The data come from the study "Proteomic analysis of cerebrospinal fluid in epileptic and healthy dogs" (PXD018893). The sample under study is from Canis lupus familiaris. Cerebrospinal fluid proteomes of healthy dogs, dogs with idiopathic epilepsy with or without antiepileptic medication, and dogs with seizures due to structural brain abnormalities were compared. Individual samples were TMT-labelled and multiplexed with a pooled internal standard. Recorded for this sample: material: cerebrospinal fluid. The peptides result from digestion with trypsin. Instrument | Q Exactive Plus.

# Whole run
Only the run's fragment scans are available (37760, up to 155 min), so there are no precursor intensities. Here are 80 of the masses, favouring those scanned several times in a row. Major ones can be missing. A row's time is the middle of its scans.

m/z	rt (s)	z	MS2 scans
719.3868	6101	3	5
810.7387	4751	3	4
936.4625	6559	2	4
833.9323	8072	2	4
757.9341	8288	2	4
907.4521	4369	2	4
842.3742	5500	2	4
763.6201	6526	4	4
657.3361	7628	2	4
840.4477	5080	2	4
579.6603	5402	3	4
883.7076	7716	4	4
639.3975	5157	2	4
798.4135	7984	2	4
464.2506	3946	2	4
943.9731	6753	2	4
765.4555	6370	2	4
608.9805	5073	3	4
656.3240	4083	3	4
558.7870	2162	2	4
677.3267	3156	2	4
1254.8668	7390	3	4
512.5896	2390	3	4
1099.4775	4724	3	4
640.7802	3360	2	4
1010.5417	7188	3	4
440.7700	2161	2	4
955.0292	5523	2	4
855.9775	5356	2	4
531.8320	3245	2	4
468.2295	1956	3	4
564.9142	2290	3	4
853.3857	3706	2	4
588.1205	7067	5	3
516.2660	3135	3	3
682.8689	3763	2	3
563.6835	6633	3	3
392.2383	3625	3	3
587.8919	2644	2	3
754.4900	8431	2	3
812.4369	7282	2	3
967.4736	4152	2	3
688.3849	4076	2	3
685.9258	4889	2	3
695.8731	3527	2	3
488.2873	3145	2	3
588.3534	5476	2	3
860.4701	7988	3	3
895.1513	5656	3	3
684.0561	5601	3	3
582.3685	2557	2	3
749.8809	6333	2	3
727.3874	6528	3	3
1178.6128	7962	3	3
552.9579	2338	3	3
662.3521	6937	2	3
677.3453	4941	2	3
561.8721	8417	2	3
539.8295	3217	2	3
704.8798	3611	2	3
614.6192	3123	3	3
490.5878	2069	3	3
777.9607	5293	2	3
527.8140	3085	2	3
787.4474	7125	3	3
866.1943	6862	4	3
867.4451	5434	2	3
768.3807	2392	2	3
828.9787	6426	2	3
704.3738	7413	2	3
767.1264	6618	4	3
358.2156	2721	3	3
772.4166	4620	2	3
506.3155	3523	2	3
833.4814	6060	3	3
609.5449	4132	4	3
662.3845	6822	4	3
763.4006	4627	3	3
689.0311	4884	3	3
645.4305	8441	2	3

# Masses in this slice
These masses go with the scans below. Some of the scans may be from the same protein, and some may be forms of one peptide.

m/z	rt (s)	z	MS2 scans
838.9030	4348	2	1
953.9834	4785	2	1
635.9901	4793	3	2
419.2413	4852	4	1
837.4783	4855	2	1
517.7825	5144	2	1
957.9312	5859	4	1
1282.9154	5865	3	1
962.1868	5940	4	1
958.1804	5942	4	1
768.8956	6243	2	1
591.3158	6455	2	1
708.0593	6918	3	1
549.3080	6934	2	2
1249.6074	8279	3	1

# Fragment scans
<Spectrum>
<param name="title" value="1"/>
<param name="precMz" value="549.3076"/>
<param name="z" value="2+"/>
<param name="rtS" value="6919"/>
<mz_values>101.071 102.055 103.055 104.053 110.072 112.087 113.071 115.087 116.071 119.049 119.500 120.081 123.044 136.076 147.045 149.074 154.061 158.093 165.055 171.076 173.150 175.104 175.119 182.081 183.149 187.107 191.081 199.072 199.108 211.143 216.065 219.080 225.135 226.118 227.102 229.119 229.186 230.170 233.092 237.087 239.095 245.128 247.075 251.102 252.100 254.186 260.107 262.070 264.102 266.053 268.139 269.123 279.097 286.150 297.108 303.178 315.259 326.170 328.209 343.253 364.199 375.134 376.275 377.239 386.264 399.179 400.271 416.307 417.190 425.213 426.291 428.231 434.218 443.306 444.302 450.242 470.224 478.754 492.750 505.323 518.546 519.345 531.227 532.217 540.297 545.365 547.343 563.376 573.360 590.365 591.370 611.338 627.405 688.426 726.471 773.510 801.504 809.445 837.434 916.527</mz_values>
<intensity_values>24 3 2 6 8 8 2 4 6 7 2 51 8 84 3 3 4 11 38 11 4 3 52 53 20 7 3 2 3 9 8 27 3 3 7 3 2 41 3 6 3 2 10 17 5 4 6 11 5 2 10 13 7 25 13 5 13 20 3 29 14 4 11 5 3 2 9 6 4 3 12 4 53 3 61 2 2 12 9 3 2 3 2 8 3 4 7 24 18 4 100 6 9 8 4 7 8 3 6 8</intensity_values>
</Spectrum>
Peak assignments:
ion	m/z
immonium F	120.081
immonium Y	136.076
y1+	182.081
PL-CO internal	183.149
PL internal	211.143
LD internal	229.119
tag ion	230.170
FP internal	245.128
y2-H2O+	279.097
y2+	297.108
a1+	315.259
PLD internal	326.170
b1+	343.253
a2+	416.307
b2-H2O+	426.291
b2+	444.302
precursor-H2O++	540.297
a3+	563.376
b3-H2O+	573.360
b3+	591.370
b4+	688.426
a5+	773.510
b5+	801.504
b6+	916.527
Candidate: [TMT6plex]-LTFPLDY (prob. 0.98)

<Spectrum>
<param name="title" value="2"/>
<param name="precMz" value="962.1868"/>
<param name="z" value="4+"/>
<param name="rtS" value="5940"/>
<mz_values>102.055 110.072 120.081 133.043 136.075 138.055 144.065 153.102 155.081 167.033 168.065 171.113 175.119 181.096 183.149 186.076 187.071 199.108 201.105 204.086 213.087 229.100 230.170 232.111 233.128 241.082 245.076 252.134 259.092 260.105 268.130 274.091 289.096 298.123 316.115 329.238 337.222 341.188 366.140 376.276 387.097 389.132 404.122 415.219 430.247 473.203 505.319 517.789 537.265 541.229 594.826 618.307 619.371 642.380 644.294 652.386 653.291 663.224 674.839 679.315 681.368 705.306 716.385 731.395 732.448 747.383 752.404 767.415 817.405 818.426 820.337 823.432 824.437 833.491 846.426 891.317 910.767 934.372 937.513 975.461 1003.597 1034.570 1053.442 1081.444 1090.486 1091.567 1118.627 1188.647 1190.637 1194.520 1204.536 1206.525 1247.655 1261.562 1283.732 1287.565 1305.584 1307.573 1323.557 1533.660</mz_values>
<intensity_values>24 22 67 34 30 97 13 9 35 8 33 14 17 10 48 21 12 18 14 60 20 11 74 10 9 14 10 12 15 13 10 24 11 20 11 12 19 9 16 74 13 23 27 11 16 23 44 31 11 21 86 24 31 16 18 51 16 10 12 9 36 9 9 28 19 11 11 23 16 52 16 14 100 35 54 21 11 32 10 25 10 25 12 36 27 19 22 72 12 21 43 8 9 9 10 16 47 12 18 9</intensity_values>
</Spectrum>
Peak assignments:
ion	m/z
immonium E	102.055
immonium F	120.081
immonium C(cam)	133.043
tag ion	230.170
PGP internal	252.134
b1+	329.238
y1+	376.276
C[Carbamidomethyl]QD internal	404.122
y2+	505.319
y7++	517.789
PGPIGD internal	537.265
y9++	594.826
b3+	618.307
y3+	652.386
y10++	674.839
b4+	731.395
y4+	767.415
y13++	817.405
a5+	818.426
y5+	824.437
b5+	846.426
y6+	937.513
b6+	975.461
y7+	1034.570
b7+	1090.486
y9+	1188.647
b8+	1204.536
y20-H2O++	1261.562
b9-H2O+	1287.565
b9+	1305.584
Candidate: [TMT6plex]-VC[Carbamidomethyl]ELDEN[Deamidated]NTPM[Oxidation]C[Carbamidomethyl]VC[Carbamidomethyl]QDPTSC[Carbamidomethyl]PGPIGDFEK[TMT6plex] via the M+1 peak (prob. 0.80); else [TMT6plex]-VC[Carbamidomethyl]ELDENN[Deamidated]TPM[Oxidation]C[Carbamidomethyl]VC[Carbamidomethyl]QDPTSC[Carbamidomethyl]PGPIGDFEK[TMT6plex] via the M+1 peak (prob. 0.10)

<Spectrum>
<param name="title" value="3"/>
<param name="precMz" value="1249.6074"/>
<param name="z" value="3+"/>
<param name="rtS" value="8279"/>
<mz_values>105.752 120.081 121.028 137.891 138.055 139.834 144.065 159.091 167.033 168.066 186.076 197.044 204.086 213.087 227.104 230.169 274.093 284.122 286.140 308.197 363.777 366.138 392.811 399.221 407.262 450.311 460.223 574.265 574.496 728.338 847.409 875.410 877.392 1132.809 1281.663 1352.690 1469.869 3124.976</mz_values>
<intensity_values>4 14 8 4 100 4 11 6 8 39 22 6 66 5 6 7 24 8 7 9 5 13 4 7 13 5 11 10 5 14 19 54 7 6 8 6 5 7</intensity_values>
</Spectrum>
Peak assignments: none made
Candidate: unassigned

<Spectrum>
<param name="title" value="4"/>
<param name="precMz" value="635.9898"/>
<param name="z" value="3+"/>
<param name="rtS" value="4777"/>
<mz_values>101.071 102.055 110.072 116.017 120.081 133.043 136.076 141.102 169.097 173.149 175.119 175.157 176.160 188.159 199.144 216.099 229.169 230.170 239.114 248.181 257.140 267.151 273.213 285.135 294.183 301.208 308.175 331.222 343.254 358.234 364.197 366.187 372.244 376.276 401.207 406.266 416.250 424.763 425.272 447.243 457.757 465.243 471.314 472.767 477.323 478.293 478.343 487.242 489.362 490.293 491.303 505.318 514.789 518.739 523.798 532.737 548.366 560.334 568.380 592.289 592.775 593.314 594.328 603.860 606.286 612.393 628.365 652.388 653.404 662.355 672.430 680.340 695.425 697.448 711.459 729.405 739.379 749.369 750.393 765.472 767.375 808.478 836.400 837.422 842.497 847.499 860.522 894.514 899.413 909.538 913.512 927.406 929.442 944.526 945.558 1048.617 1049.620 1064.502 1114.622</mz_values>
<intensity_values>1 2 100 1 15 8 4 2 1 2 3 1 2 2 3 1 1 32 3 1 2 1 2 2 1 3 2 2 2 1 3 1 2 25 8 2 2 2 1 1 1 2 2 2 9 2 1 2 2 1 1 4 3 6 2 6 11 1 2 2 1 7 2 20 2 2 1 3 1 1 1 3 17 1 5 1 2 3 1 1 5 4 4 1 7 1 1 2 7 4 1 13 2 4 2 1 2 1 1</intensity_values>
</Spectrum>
Peak assignments:
ion	m/z
immonium H	110.072
immonium F	120.081
immonium C(cam)	133.043
tag ion	230.170
HF-CO internal	257.140
HF internal	285.135
b1+	331.222
y1+	376.276
y2+	477.323
b7++	532.737
y3+	548.366
b3+	593.314
b4+	680.340
y4+	695.425
a5+	739.379
b5-H2O+	749.369
b5+	767.375
y5+	842.497
a6+	899.413
b6+	927.406
Candidate: [TMT6plex]-TFDSSC[Carbamidomethyl]HFFATK[TMT6plex] (prob. 0.99)

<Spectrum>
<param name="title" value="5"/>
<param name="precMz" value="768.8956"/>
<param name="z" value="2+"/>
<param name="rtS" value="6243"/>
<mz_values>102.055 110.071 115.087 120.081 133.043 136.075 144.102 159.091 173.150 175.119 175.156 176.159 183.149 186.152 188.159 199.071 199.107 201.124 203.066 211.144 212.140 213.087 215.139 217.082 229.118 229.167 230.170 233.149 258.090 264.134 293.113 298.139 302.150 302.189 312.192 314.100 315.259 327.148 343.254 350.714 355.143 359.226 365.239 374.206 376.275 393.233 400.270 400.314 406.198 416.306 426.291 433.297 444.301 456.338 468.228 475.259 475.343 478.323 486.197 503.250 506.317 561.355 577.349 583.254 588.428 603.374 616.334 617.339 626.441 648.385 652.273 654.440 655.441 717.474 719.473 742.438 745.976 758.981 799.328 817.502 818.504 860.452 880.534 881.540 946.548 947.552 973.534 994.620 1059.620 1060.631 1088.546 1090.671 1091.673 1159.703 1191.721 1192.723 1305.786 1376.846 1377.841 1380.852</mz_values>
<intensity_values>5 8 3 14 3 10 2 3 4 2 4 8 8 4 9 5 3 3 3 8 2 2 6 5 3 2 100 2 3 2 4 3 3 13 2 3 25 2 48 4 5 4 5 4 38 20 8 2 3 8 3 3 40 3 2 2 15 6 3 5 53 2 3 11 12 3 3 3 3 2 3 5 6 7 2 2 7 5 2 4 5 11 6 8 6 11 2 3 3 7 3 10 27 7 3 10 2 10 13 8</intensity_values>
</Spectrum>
Peak assignments:
ion	m/z
y1-H2O+	102.055
immonium C(cam)	133.043
immonium Y	136.075
y2-H2O+	215.139
tag ion	230.170
y2+	233.149
a1+	365.239
b1+	393.233
a2+	478.323
b2+	506.317
b3+	603.374
b5+	860.452
b6+	973.534
Candidate: [TMT6plex]-YIPPC[Carbamidomethyl]LDSELT (prob. 0.99)

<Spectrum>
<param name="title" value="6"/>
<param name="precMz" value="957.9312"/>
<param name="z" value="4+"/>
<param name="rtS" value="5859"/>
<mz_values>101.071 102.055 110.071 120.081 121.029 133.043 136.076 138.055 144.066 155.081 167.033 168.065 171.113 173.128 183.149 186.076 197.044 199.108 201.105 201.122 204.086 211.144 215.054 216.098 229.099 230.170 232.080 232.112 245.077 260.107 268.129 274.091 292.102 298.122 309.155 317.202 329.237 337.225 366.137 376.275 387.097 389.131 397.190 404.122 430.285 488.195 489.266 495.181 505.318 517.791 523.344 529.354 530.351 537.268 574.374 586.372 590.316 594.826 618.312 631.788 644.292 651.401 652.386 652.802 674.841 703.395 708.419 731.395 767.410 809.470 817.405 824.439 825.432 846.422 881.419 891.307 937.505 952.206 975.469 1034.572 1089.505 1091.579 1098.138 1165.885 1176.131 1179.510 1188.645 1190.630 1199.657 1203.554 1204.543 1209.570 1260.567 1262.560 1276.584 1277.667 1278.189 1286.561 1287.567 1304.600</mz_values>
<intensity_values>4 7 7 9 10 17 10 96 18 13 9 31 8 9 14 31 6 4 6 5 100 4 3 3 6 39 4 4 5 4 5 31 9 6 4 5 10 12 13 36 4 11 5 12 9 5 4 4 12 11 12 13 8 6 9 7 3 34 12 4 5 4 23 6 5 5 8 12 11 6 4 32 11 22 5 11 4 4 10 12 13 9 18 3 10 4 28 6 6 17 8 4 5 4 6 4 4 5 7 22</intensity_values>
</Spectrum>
Peak assignments:
ion	m/z
immonium Q	101.071
immonium E	102.055
immonium F	120.081
immonium C(cam)	133.043
tag ion	230.170
b1+	329.237
y1+	376.275
PMC[Carbamidomethyl] internal	389.131
C[Carbamidomethyl]QD internal	404.122
PMC[Carbamidomethyl]V internal	488.195
b2+	489.266
y2+	505.318
y7++	517.791
PGPIGD internal	537.268
a3+	590.316
y9++	594.826
b3+	618.312
y3+	652.386
y10++	674.841
b4+	731.395
y4+	767.410
y13++	817.405
y5+	824.439
b5+	846.422
y6+	937.505
b6+	975.469
y7+	1034.572
b7+	1089.505
y8+	1091.579
y9+	1188.645
b8+	1203.554
y20++	1262.560
b9-NH3+	1287.567
b9+	1304.600
Candidate: [TMT6plex]-VC[Carbamidomethyl]ELDENNTPMC[Carbamidomethyl]VC[Carbamidomethyl]QDPTSC[Carbamidomethyl]PGPIGDFEK[TMT6plex] via the M+1 peak (prob. 0.95)

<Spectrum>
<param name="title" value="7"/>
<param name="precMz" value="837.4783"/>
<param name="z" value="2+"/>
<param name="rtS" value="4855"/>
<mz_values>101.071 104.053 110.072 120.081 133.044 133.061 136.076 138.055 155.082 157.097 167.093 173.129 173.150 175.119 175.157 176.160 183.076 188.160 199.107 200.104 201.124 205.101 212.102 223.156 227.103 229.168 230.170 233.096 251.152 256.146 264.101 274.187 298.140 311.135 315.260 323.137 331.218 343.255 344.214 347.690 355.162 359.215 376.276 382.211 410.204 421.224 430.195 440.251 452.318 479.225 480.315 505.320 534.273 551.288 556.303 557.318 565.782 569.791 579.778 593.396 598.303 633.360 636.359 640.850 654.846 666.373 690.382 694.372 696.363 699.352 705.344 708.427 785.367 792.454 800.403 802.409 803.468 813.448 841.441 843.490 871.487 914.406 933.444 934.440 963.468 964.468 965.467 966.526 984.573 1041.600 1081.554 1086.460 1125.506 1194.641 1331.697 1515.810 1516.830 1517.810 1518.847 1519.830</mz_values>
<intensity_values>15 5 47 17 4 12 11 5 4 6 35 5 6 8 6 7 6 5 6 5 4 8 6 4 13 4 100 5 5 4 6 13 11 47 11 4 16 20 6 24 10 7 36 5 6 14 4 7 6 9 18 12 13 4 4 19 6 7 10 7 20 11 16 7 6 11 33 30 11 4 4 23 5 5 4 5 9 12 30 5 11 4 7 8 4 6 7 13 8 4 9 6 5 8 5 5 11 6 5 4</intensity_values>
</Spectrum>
Peak assignments:
ion	m/z
immonium H	110.072
immonium C(cam)	133.044
immonium Y	136.076
tag ion	230.170
a1+	315.260
b1+	343.255
y1+	376.276
a2+	452.318
b2+	480.315
b3+	593.396
y3+	633.360
y4+	690.382
b4+	708.427
y5+	803.468
a5+	843.490
b5+	871.487
y6+	966.526
b6+	984.573
b7+	1041.600
y7+	1081.554
y8+	1194.641
y9+	1331.697
Candidate: [TMT6plex]-LHLDYIGPC[Carbamidomethyl]K[TMT6plex] (prob. 0.99)

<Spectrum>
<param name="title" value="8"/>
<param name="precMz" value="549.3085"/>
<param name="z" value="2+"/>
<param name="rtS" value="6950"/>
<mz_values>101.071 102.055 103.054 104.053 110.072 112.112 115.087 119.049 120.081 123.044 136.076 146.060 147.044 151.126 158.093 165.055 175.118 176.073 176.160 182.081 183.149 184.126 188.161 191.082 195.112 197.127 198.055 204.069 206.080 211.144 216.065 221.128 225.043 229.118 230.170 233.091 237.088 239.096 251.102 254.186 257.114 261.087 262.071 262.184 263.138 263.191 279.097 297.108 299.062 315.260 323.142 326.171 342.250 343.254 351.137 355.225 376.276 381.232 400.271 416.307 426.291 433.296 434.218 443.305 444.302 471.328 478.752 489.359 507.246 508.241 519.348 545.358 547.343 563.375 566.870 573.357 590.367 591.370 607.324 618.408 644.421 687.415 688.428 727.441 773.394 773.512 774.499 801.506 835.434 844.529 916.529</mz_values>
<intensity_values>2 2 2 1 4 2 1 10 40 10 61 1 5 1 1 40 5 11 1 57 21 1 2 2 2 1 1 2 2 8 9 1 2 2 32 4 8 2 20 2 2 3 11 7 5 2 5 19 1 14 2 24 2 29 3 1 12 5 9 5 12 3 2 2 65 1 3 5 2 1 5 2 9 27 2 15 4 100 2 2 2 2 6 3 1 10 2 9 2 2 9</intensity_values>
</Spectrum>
The same precursor as scan 1. Shared peaks include scan 1's b1+, b2+, b3+, b4+, b5+, b6+, y1+ and y2+.
Peak assignments:
ion	m/z
immonium F	120.081
immonium Y	136.076
y1+	182.081
PL-CO internal	183.149
PL internal	211.144
LD internal	229.118
tag ion	230.170
y2-H2O+	279.097
y2+	297.108
a1+	315.260
PLD internal	326.171
b1+	343.254
a2+	416.307
b2-H2O+	426.291
b2+	444.302
y4+	507.246
a3+	563.375
b3-H2O+	573.357
b3+	591.370
b4+	688.428
a5+	773.512
b5+	801.506
b6+	916.529
Candidate: [TMT6plex]-LTFPLDY (prob. 0.98)

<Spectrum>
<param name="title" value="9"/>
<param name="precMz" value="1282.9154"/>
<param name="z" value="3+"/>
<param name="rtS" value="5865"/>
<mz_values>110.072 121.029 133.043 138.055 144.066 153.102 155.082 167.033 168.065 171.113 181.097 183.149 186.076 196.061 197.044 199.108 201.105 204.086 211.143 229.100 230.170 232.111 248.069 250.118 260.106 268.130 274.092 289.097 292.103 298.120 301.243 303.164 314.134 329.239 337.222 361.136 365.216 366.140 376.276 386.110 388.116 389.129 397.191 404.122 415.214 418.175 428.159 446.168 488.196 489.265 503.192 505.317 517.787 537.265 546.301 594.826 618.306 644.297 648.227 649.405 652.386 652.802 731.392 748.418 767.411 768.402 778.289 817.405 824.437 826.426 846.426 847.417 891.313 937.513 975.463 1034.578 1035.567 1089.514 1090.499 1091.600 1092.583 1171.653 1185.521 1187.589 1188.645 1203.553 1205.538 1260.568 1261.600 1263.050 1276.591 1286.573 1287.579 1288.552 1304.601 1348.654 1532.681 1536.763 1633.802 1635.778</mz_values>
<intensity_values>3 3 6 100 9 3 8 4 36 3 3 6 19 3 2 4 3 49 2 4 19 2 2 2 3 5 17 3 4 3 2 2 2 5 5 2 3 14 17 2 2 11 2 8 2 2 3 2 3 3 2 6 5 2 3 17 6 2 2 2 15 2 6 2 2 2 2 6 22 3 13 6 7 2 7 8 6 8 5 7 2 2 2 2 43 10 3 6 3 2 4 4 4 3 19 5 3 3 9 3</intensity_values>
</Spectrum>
Peak assignments:
ion	m/z
immonium C(cam)	133.043
tag ion	230.170
a1+	301.243
DPT internal	314.134
b1+	329.239
PGPI internal	365.216
y1+	376.276
C[Carbamidomethyl]QD internal	404.122
PTSC[Carbamidomethyl] internal	446.168
b2+	489.265
VC[Carbamidomethyl]QD internal	503.192
y2+	505.317
y7++	517.787
PGPIGD internal	537.265
y8++	546.301
y9++	594.826
b3+	618.306
y3+	652.386
b4+	731.392
y4+	767.411
y13++	817.405
y5+	824.437
b5+	846.426
y6+	937.513
b6+	975.463
y7+	1034.578
b7+	1089.514
y8+	1091.600
b8-H2O+	1185.521
y9+	1188.645
b8+	1203.553
precursor-CH4SO+++	1260.568
b9-H2O+	1286.573
b9-NH3+	1287.579
b9+	1304.601
y10+	1348.654
y12+	1536.763
y13+	1633.802
Candidate: [TMT6plex]-VC[Carbamidomethyl]ELDENNTPM[Oxidation]C[Carbamidomethyl]VC[Carbamidomethyl]QDPTSC[Carbamidomethyl]PGPIGDFEK[TMT6plex] via the M+3 peak (prob. 0.70); else [TMT6plex]-VC[Carbamidomethyl]ELDENNTP[Oxidation]MC[Carbamidomethyl]VC[Carbamidomethyl]QDPTSC[Carbamidomethyl]PGPIGDFEK[TMT6plex] via the M+3 peak (prob. 0.25)

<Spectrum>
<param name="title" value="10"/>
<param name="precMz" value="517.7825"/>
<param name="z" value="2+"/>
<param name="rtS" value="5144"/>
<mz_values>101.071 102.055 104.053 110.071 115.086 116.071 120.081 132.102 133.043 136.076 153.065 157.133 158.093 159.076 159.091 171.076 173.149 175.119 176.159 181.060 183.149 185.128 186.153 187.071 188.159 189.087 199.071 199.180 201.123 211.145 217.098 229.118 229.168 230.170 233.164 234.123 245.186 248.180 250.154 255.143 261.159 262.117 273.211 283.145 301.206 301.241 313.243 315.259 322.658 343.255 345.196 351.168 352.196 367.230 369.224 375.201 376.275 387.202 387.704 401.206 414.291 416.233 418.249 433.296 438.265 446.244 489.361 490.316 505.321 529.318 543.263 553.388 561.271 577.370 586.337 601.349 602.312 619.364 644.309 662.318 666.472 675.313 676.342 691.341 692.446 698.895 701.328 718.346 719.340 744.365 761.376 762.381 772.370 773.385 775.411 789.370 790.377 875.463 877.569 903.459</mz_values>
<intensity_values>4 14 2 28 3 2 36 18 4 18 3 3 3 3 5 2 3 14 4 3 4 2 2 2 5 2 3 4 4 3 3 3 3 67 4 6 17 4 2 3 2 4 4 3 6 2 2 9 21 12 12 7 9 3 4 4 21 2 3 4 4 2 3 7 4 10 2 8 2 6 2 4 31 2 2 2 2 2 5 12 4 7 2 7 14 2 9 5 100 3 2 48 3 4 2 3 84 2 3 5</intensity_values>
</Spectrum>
Peak assignments:
ion	m/z
y1+	132.102
tag ion	230.170
y2+	245.186
b1+	345.196
a2+	418.249
b2+	446.244
b3-H2O+	543.263
b3+	561.271
b4-H2O+	644.309
b4+	662.318
a5+	691.341
b5-H2O+	701.328
b5+	719.340
a6+	762.381
b6-H2O+	772.370
b6+	790.377
a7+	875.463
b7+	903.459
Candidate: [TMT6plex]-DTDTGALL (prob. 0.99)

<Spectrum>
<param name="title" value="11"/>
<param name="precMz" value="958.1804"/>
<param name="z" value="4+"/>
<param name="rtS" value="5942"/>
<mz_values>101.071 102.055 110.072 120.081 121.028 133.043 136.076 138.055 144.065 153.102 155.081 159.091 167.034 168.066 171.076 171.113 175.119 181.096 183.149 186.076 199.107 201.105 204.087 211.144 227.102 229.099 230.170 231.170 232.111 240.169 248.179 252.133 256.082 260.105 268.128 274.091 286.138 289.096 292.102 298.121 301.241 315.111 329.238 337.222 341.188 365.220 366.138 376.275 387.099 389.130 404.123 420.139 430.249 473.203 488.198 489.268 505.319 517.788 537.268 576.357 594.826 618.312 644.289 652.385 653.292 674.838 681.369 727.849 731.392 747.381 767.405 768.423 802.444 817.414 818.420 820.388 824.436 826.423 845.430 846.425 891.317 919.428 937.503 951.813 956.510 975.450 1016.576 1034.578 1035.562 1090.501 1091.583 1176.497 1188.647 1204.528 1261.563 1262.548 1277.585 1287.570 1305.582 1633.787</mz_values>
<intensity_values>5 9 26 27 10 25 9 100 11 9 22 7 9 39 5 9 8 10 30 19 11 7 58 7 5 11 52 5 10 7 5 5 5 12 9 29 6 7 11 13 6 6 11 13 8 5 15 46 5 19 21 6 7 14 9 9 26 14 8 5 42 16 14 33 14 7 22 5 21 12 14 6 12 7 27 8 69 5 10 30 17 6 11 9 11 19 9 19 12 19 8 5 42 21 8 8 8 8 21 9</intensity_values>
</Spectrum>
Peak assignments:
ion	m/z
immonium Q	101.071
immonium E	102.055
immonium F	120.081
immonium C(cam)	133.043
tag ion	230.170
PGP internal	252.133
PTS-H2O internal	268.128
PTS internal	286.138
a1+	301.241
C[Carbamidomethyl]PG internal	315.111
b1+	329.238
PGPI internal	365.220
y1+	376.275
PMC[Carbamidomethyl] internal	389.130
C[Carbamidomethyl]QD internal	404.123
C[Carbamidomethyl]VC[Carbamidomethyl] internal	420.139
PMC[Carbamidomethyl]V internal	488.198
b2+	489.268
y2+	505.319
y7++	517.788
PGPIGD internal	537.268
y9++	594.826
b3+	618.312
y3+	652.385
y10++	674.838
b4+	731.392
y4+	767.405
y13++	817.414
a5+	818.420
y5+	824.436
b5+	846.425
y6+	937.503
b6+	975.450
y7-H2O+	1016.576
y7+	1034.578
b7+	1090.501
y8+	1091.583
y9+	1188.647
b8+	1204.528
y20++	1262.548
a9+	1277.585
b9-H2O+	1287.570
b9+	1305.582
y13+	1633.787
Candidate: [TMT6plex]-VC[Carbamidomethyl]ELDEN[Deamidated]NTPMC[Carbamidomethyl]VC[Carbamidomethyl]QDPTSC[Carbamidomethyl]PGPIGDFEK[TMT6plex] via the M+1 peak (prob. 0.90)

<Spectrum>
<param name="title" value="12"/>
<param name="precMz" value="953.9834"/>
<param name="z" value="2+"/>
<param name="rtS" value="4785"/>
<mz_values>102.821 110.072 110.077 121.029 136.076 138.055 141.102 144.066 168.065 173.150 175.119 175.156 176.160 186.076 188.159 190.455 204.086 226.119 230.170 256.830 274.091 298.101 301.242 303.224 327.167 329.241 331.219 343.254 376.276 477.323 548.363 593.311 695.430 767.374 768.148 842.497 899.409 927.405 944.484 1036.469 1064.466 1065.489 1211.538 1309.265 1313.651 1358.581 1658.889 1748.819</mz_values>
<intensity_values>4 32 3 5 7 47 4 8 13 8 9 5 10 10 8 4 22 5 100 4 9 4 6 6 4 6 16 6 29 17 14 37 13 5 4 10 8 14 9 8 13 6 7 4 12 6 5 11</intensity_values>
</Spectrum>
Peak assignments:
ion	m/z
immonium H	110.072
tag ion	230.170
a1+	303.224
b1+	331.219
y1+	376.276
y2+	477.323
y3+	548.363
b3+	593.311
y4+	695.430
b5+	767.374
y5+	842.497
a6+	899.409
b6+	927.405
precursor-H2O++	944.484
a7+	1036.469
b7+	1064.466
b8+	1211.538
y9+	1313.651
b9+	1358.581
Candidate: [TMT6plex]-TFDSSC[Carbamidomethyl]HFFATK[TMT6plex] via the M+1 peak (prob. 0.99)

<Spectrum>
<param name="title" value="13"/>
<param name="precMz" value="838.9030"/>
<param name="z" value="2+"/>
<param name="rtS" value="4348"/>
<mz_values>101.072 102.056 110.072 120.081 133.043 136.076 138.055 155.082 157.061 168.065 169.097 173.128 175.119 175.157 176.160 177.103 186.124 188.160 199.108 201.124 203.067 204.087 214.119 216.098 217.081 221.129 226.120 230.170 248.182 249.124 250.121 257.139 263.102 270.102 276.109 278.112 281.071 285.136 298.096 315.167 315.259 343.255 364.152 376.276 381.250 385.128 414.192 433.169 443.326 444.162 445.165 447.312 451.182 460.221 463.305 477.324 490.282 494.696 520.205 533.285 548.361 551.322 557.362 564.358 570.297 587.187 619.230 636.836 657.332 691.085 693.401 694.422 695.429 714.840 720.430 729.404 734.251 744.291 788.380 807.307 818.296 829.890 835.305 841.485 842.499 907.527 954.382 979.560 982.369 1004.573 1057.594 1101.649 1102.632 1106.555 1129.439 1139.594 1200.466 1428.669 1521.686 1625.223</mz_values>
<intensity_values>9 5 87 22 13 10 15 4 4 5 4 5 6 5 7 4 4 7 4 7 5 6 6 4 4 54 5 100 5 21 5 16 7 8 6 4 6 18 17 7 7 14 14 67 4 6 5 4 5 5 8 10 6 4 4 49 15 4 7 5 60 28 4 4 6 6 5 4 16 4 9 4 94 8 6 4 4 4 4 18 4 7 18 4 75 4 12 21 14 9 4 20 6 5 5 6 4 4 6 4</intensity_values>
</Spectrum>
Relative to scan 4, this peptide measures about 229.16 Da lighter. Shared peaks include that scan's y1+, y2+, y3+, y4+ and y5+. Shifted by that mass: scan 4's b3+ to 364.152, b4+ to 451.182.
Peak assignments:
ion	m/z
immonium H	110.072
immonium F	120.081
immonium C(cam)	133.043
DS internal	203.067
a2+	221.129
tag ion	230.170
b2+	249.124
HF-CO internal	257.139
FD internal	263.102
C[Carbamidomethyl]H-CO internal	270.102
HF internal	285.136
C[Carbamidomethyl]H internal	298.096
b3+	364.152
y1+	376.276
SC[Carbamidomethyl]H internal	385.128
b4-H2O+	433.169
C[Carbamidomethyl]HF internal	445.165
b4+	451.182
y2+	477.324
y6++	490.282
b5-H2O+	520.205
y3+	548.361
y7++	570.297
y9++	657.332
y4+	695.429
y10++	714.840
y11++	788.380
a7+	807.307
precursor-H2O++	829.890
b7+	835.305
y5+	842.499
a8+	954.382
y6+	979.560
b8+	982.369
b9+	1129.439
y7+	1139.594
b10+	1200.466
y10+	1428.669
Candidate: TFDSSC[Carbamidomethyl]HFFATK[TMT6plex] (prob. 0.99)

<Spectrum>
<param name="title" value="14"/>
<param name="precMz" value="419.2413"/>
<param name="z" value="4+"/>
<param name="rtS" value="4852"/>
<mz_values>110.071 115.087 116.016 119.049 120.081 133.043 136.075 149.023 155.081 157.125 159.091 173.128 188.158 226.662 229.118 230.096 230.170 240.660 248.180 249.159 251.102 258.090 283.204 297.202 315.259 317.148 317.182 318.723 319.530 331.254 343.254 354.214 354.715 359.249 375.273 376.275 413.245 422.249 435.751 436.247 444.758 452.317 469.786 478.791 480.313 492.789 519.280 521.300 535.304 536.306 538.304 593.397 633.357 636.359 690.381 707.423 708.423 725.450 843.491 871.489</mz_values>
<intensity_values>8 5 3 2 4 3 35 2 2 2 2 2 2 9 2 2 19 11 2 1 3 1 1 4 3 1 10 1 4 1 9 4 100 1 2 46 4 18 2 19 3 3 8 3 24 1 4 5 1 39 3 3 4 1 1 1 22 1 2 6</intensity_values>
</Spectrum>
Same neutral mass as scan 7, in a different charge state and at about the same time. Recurring here: that scan's b1+, b2+, b3+, b4+, b5+, y1+, y3+ and y4+.
Peak assignments:
ion	m/z
immonium H	110.071
immonium C(cam)	133.043
immonium Y	136.075
GP internal	155.081
LD internal	229.118
PC[Carbamidomethyl]-CO internal	230.096
tag ion	230.170
b2++	240.660
PC[Carbamidomethyl] internal	258.090
b3++	297.202
a1+	315.259
y3++	317.182
b1+	343.254
b4++	354.715
y1-NH3+	359.249
y1+	376.275
b5++	436.247
a2+	452.317
b2+	480.313
b6++	492.789
y2-NH3+	519.280
b7++	521.300
y2+	536.306
b3+	593.397
y3+	633.357
y4+	690.381
b4+	708.423
a5+	843.491
b5+	871.489
Candidate: [TMT6plex]-LHLDYIGPC[Carbamidomethyl]K[TMT6plex] (prob. 0.99)

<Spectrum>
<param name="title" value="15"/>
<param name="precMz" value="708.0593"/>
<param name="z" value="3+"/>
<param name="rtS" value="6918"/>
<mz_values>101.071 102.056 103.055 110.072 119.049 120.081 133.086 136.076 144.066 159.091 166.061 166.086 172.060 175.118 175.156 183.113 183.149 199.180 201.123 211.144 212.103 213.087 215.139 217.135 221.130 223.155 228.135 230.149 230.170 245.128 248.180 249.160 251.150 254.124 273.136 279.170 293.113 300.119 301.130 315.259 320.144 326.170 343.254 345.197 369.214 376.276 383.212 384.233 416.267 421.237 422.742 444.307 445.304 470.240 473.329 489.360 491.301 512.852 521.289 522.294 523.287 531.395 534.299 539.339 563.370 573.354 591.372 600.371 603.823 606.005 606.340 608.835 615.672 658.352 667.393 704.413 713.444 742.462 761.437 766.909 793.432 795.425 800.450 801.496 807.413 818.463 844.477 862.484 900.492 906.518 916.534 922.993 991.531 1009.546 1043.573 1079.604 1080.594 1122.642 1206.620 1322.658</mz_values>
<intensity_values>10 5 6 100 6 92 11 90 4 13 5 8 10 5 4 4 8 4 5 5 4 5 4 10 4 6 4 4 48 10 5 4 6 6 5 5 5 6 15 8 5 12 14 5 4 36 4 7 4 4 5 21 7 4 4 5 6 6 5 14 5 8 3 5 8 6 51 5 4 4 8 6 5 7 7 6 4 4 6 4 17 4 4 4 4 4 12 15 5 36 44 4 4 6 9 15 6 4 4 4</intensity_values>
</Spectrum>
Against scan 8, the neutral mass is about 1024.55 Da heavier. The peaks in common include that scan's b1+, b2+, b3+, b5+ and b6+. Moved by the same mass: that scan's y1+ to 1206.620 (y9+ here).
Peak assignments:
ion	m/z
immonium H	110.072
immonium F	120.081
immonium Y	136.076
y1+	166.086
PL-CO internal	183.149
PL internal	211.144
FP-CO internal	217.135
HL-CO internal	223.155
LN internal	228.135
tag ion	230.170
FP internal	245.128
HL internal	251.150
YH-CO internal	273.136
y2+	279.170
YH internal	301.130
a1+	315.259
PLD internal	326.170
b1+	343.254
LNR internal	384.233
b2+	444.307
y8++	522.294
y4+	523.287
a3+	563.370
b3-H2O+	573.354
b3+	591.372
y9++	603.823
b8++	608.835
y6+	793.432
b11++	800.450
b5+	801.496
y7+	906.518
b6+	916.534
y8+	1043.573
b7+	1079.604
y9+	1206.620
Candidate: [TMT6plex]-LTFPLDYHLNRPFIF (prob. 0.99)

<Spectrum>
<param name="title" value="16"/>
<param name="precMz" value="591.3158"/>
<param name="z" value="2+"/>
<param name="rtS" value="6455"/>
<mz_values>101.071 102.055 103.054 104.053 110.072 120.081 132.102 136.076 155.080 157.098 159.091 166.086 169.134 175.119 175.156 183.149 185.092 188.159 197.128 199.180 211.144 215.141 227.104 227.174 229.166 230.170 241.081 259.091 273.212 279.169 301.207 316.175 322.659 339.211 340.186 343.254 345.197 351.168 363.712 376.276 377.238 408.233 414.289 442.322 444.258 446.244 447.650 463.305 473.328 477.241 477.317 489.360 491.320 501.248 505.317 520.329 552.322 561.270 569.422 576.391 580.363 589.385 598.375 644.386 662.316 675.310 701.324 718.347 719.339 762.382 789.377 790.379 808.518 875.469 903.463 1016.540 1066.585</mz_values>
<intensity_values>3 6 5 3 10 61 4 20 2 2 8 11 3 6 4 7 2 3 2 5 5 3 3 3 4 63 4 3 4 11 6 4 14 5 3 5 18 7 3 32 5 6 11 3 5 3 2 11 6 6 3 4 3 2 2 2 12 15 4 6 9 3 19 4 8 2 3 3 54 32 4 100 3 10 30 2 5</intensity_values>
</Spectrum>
Against scan 10, this peptide measures about 147.07 Da heavier. Shared peaks include that scan's b1+, b2+, b3+, b4+, b5+, b6+ and b7+. Moved by the same mass: scan 10's y1+ to 279.169 (y2+ here).
Peak assignments:
ion	m/z
immonium F	120.081
y1+	166.086
LL-CO internal	199.180
LL internal	227.174
tag ion	230.170
y2+	279.169
b1+	345.197
b2+	446.244
b3+	561.270
b4+	662.316
b5-H2O+	701.324
b5+	719.339
a6+	762.382
b6+	790.379
a7+	875.469
b7+	903.463
b8+	1016.540
Candidate: [TMT6plex]-DTDTGALLF (prob. 0.99)

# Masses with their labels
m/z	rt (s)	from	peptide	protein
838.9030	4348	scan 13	TFDSSC[Carbamidomethyl]HFFATK[TMT6plex]	SPARC
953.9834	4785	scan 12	[TMT6plex]-TFDSSC[Carbamidomethyl]HFFATK[TMT6plex] via the M+1 peak	SPARC
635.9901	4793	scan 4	[TMT6plex]-TFDSSC[Carbamidomethyl]HFFATK[TMT6plex]	SPARC
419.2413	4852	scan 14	[TMT6plex]-LHLDYIGPC[Carbamidomethyl]K[TMT6plex]	SPARC
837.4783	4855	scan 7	[TMT6plex]-LHLDYIGPC[Carbamidomethyl]K[TMT6plex]	SPARC
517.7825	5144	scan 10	[TMT6plex]-DTDTGALL	SERPINF1
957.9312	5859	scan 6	[TMT6plex]-VC[Carbamidomethyl]ELDENNTPMC[Carbamidomethyl]VC[Carbamidomethyl]QDPTSC[Carbamidomethyl]PGPIGDFEK[TMT6plex] via the M+1 peak	SPARC
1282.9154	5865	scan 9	[TMT6plex]-VC[Carbamidomethyl]ELDENNTPM[Oxidation]C[Carbamidomethyl]VC[Carbamidomethyl]QDPTSC[Carbamidomethyl]PGPIGDFEK[TMT6plex] via the M+3 peak (site uncertain)	SPARC
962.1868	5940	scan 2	[TMT6plex]-VC[Carbamidomethyl]ELDEN[Deamidated]NTPM[Oxidation]C[Carbamidomethyl]VC[Carbamidomethyl]QDPTSC[Carbamidomethyl]PGPIGDFEK[TMT6plex] via the M+1 peak (uncertain)	SPARC
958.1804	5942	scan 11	[TMT6plex]-VC[Carbamidomethyl]ELDEN[Deamidated]NTPMC[Carbamidomethyl]VC[Carbamidomethyl]QDPTSC[Carbamidomethyl]PGPIGDFEK[TMT6plex] via the M+1 peak	SPARC
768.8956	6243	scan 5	[TMT6plex]-YIPPC[Carbamidomethyl]LDSELT	SPARC
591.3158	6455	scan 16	[TMT6plex]-DTDTGALLF	SERPINF1
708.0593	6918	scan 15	[TMT6plex]-LTFPLDYHLNRPFIF	SERPINF1
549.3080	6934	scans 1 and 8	[TMT6plex]-LTFPLDY	SERPINF1
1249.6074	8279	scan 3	unassigned	-

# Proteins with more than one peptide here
- Scans 1, 8, 10, 15 and 16: 4 peptides of Serpin family F member 1 (SERPINF1, A0A8C0PWC9). These scans cover residues 382-396 and 400-408 of its 418 residues.
- Scans 2, 4, 5, 6, 7, 9, 11, 12, 13 and 14: 4 peptides of SPARC (SPARC, A0A8I3MWF4). These scans cover residues 101-129, 137-148 and 160-180 of its 322 residues.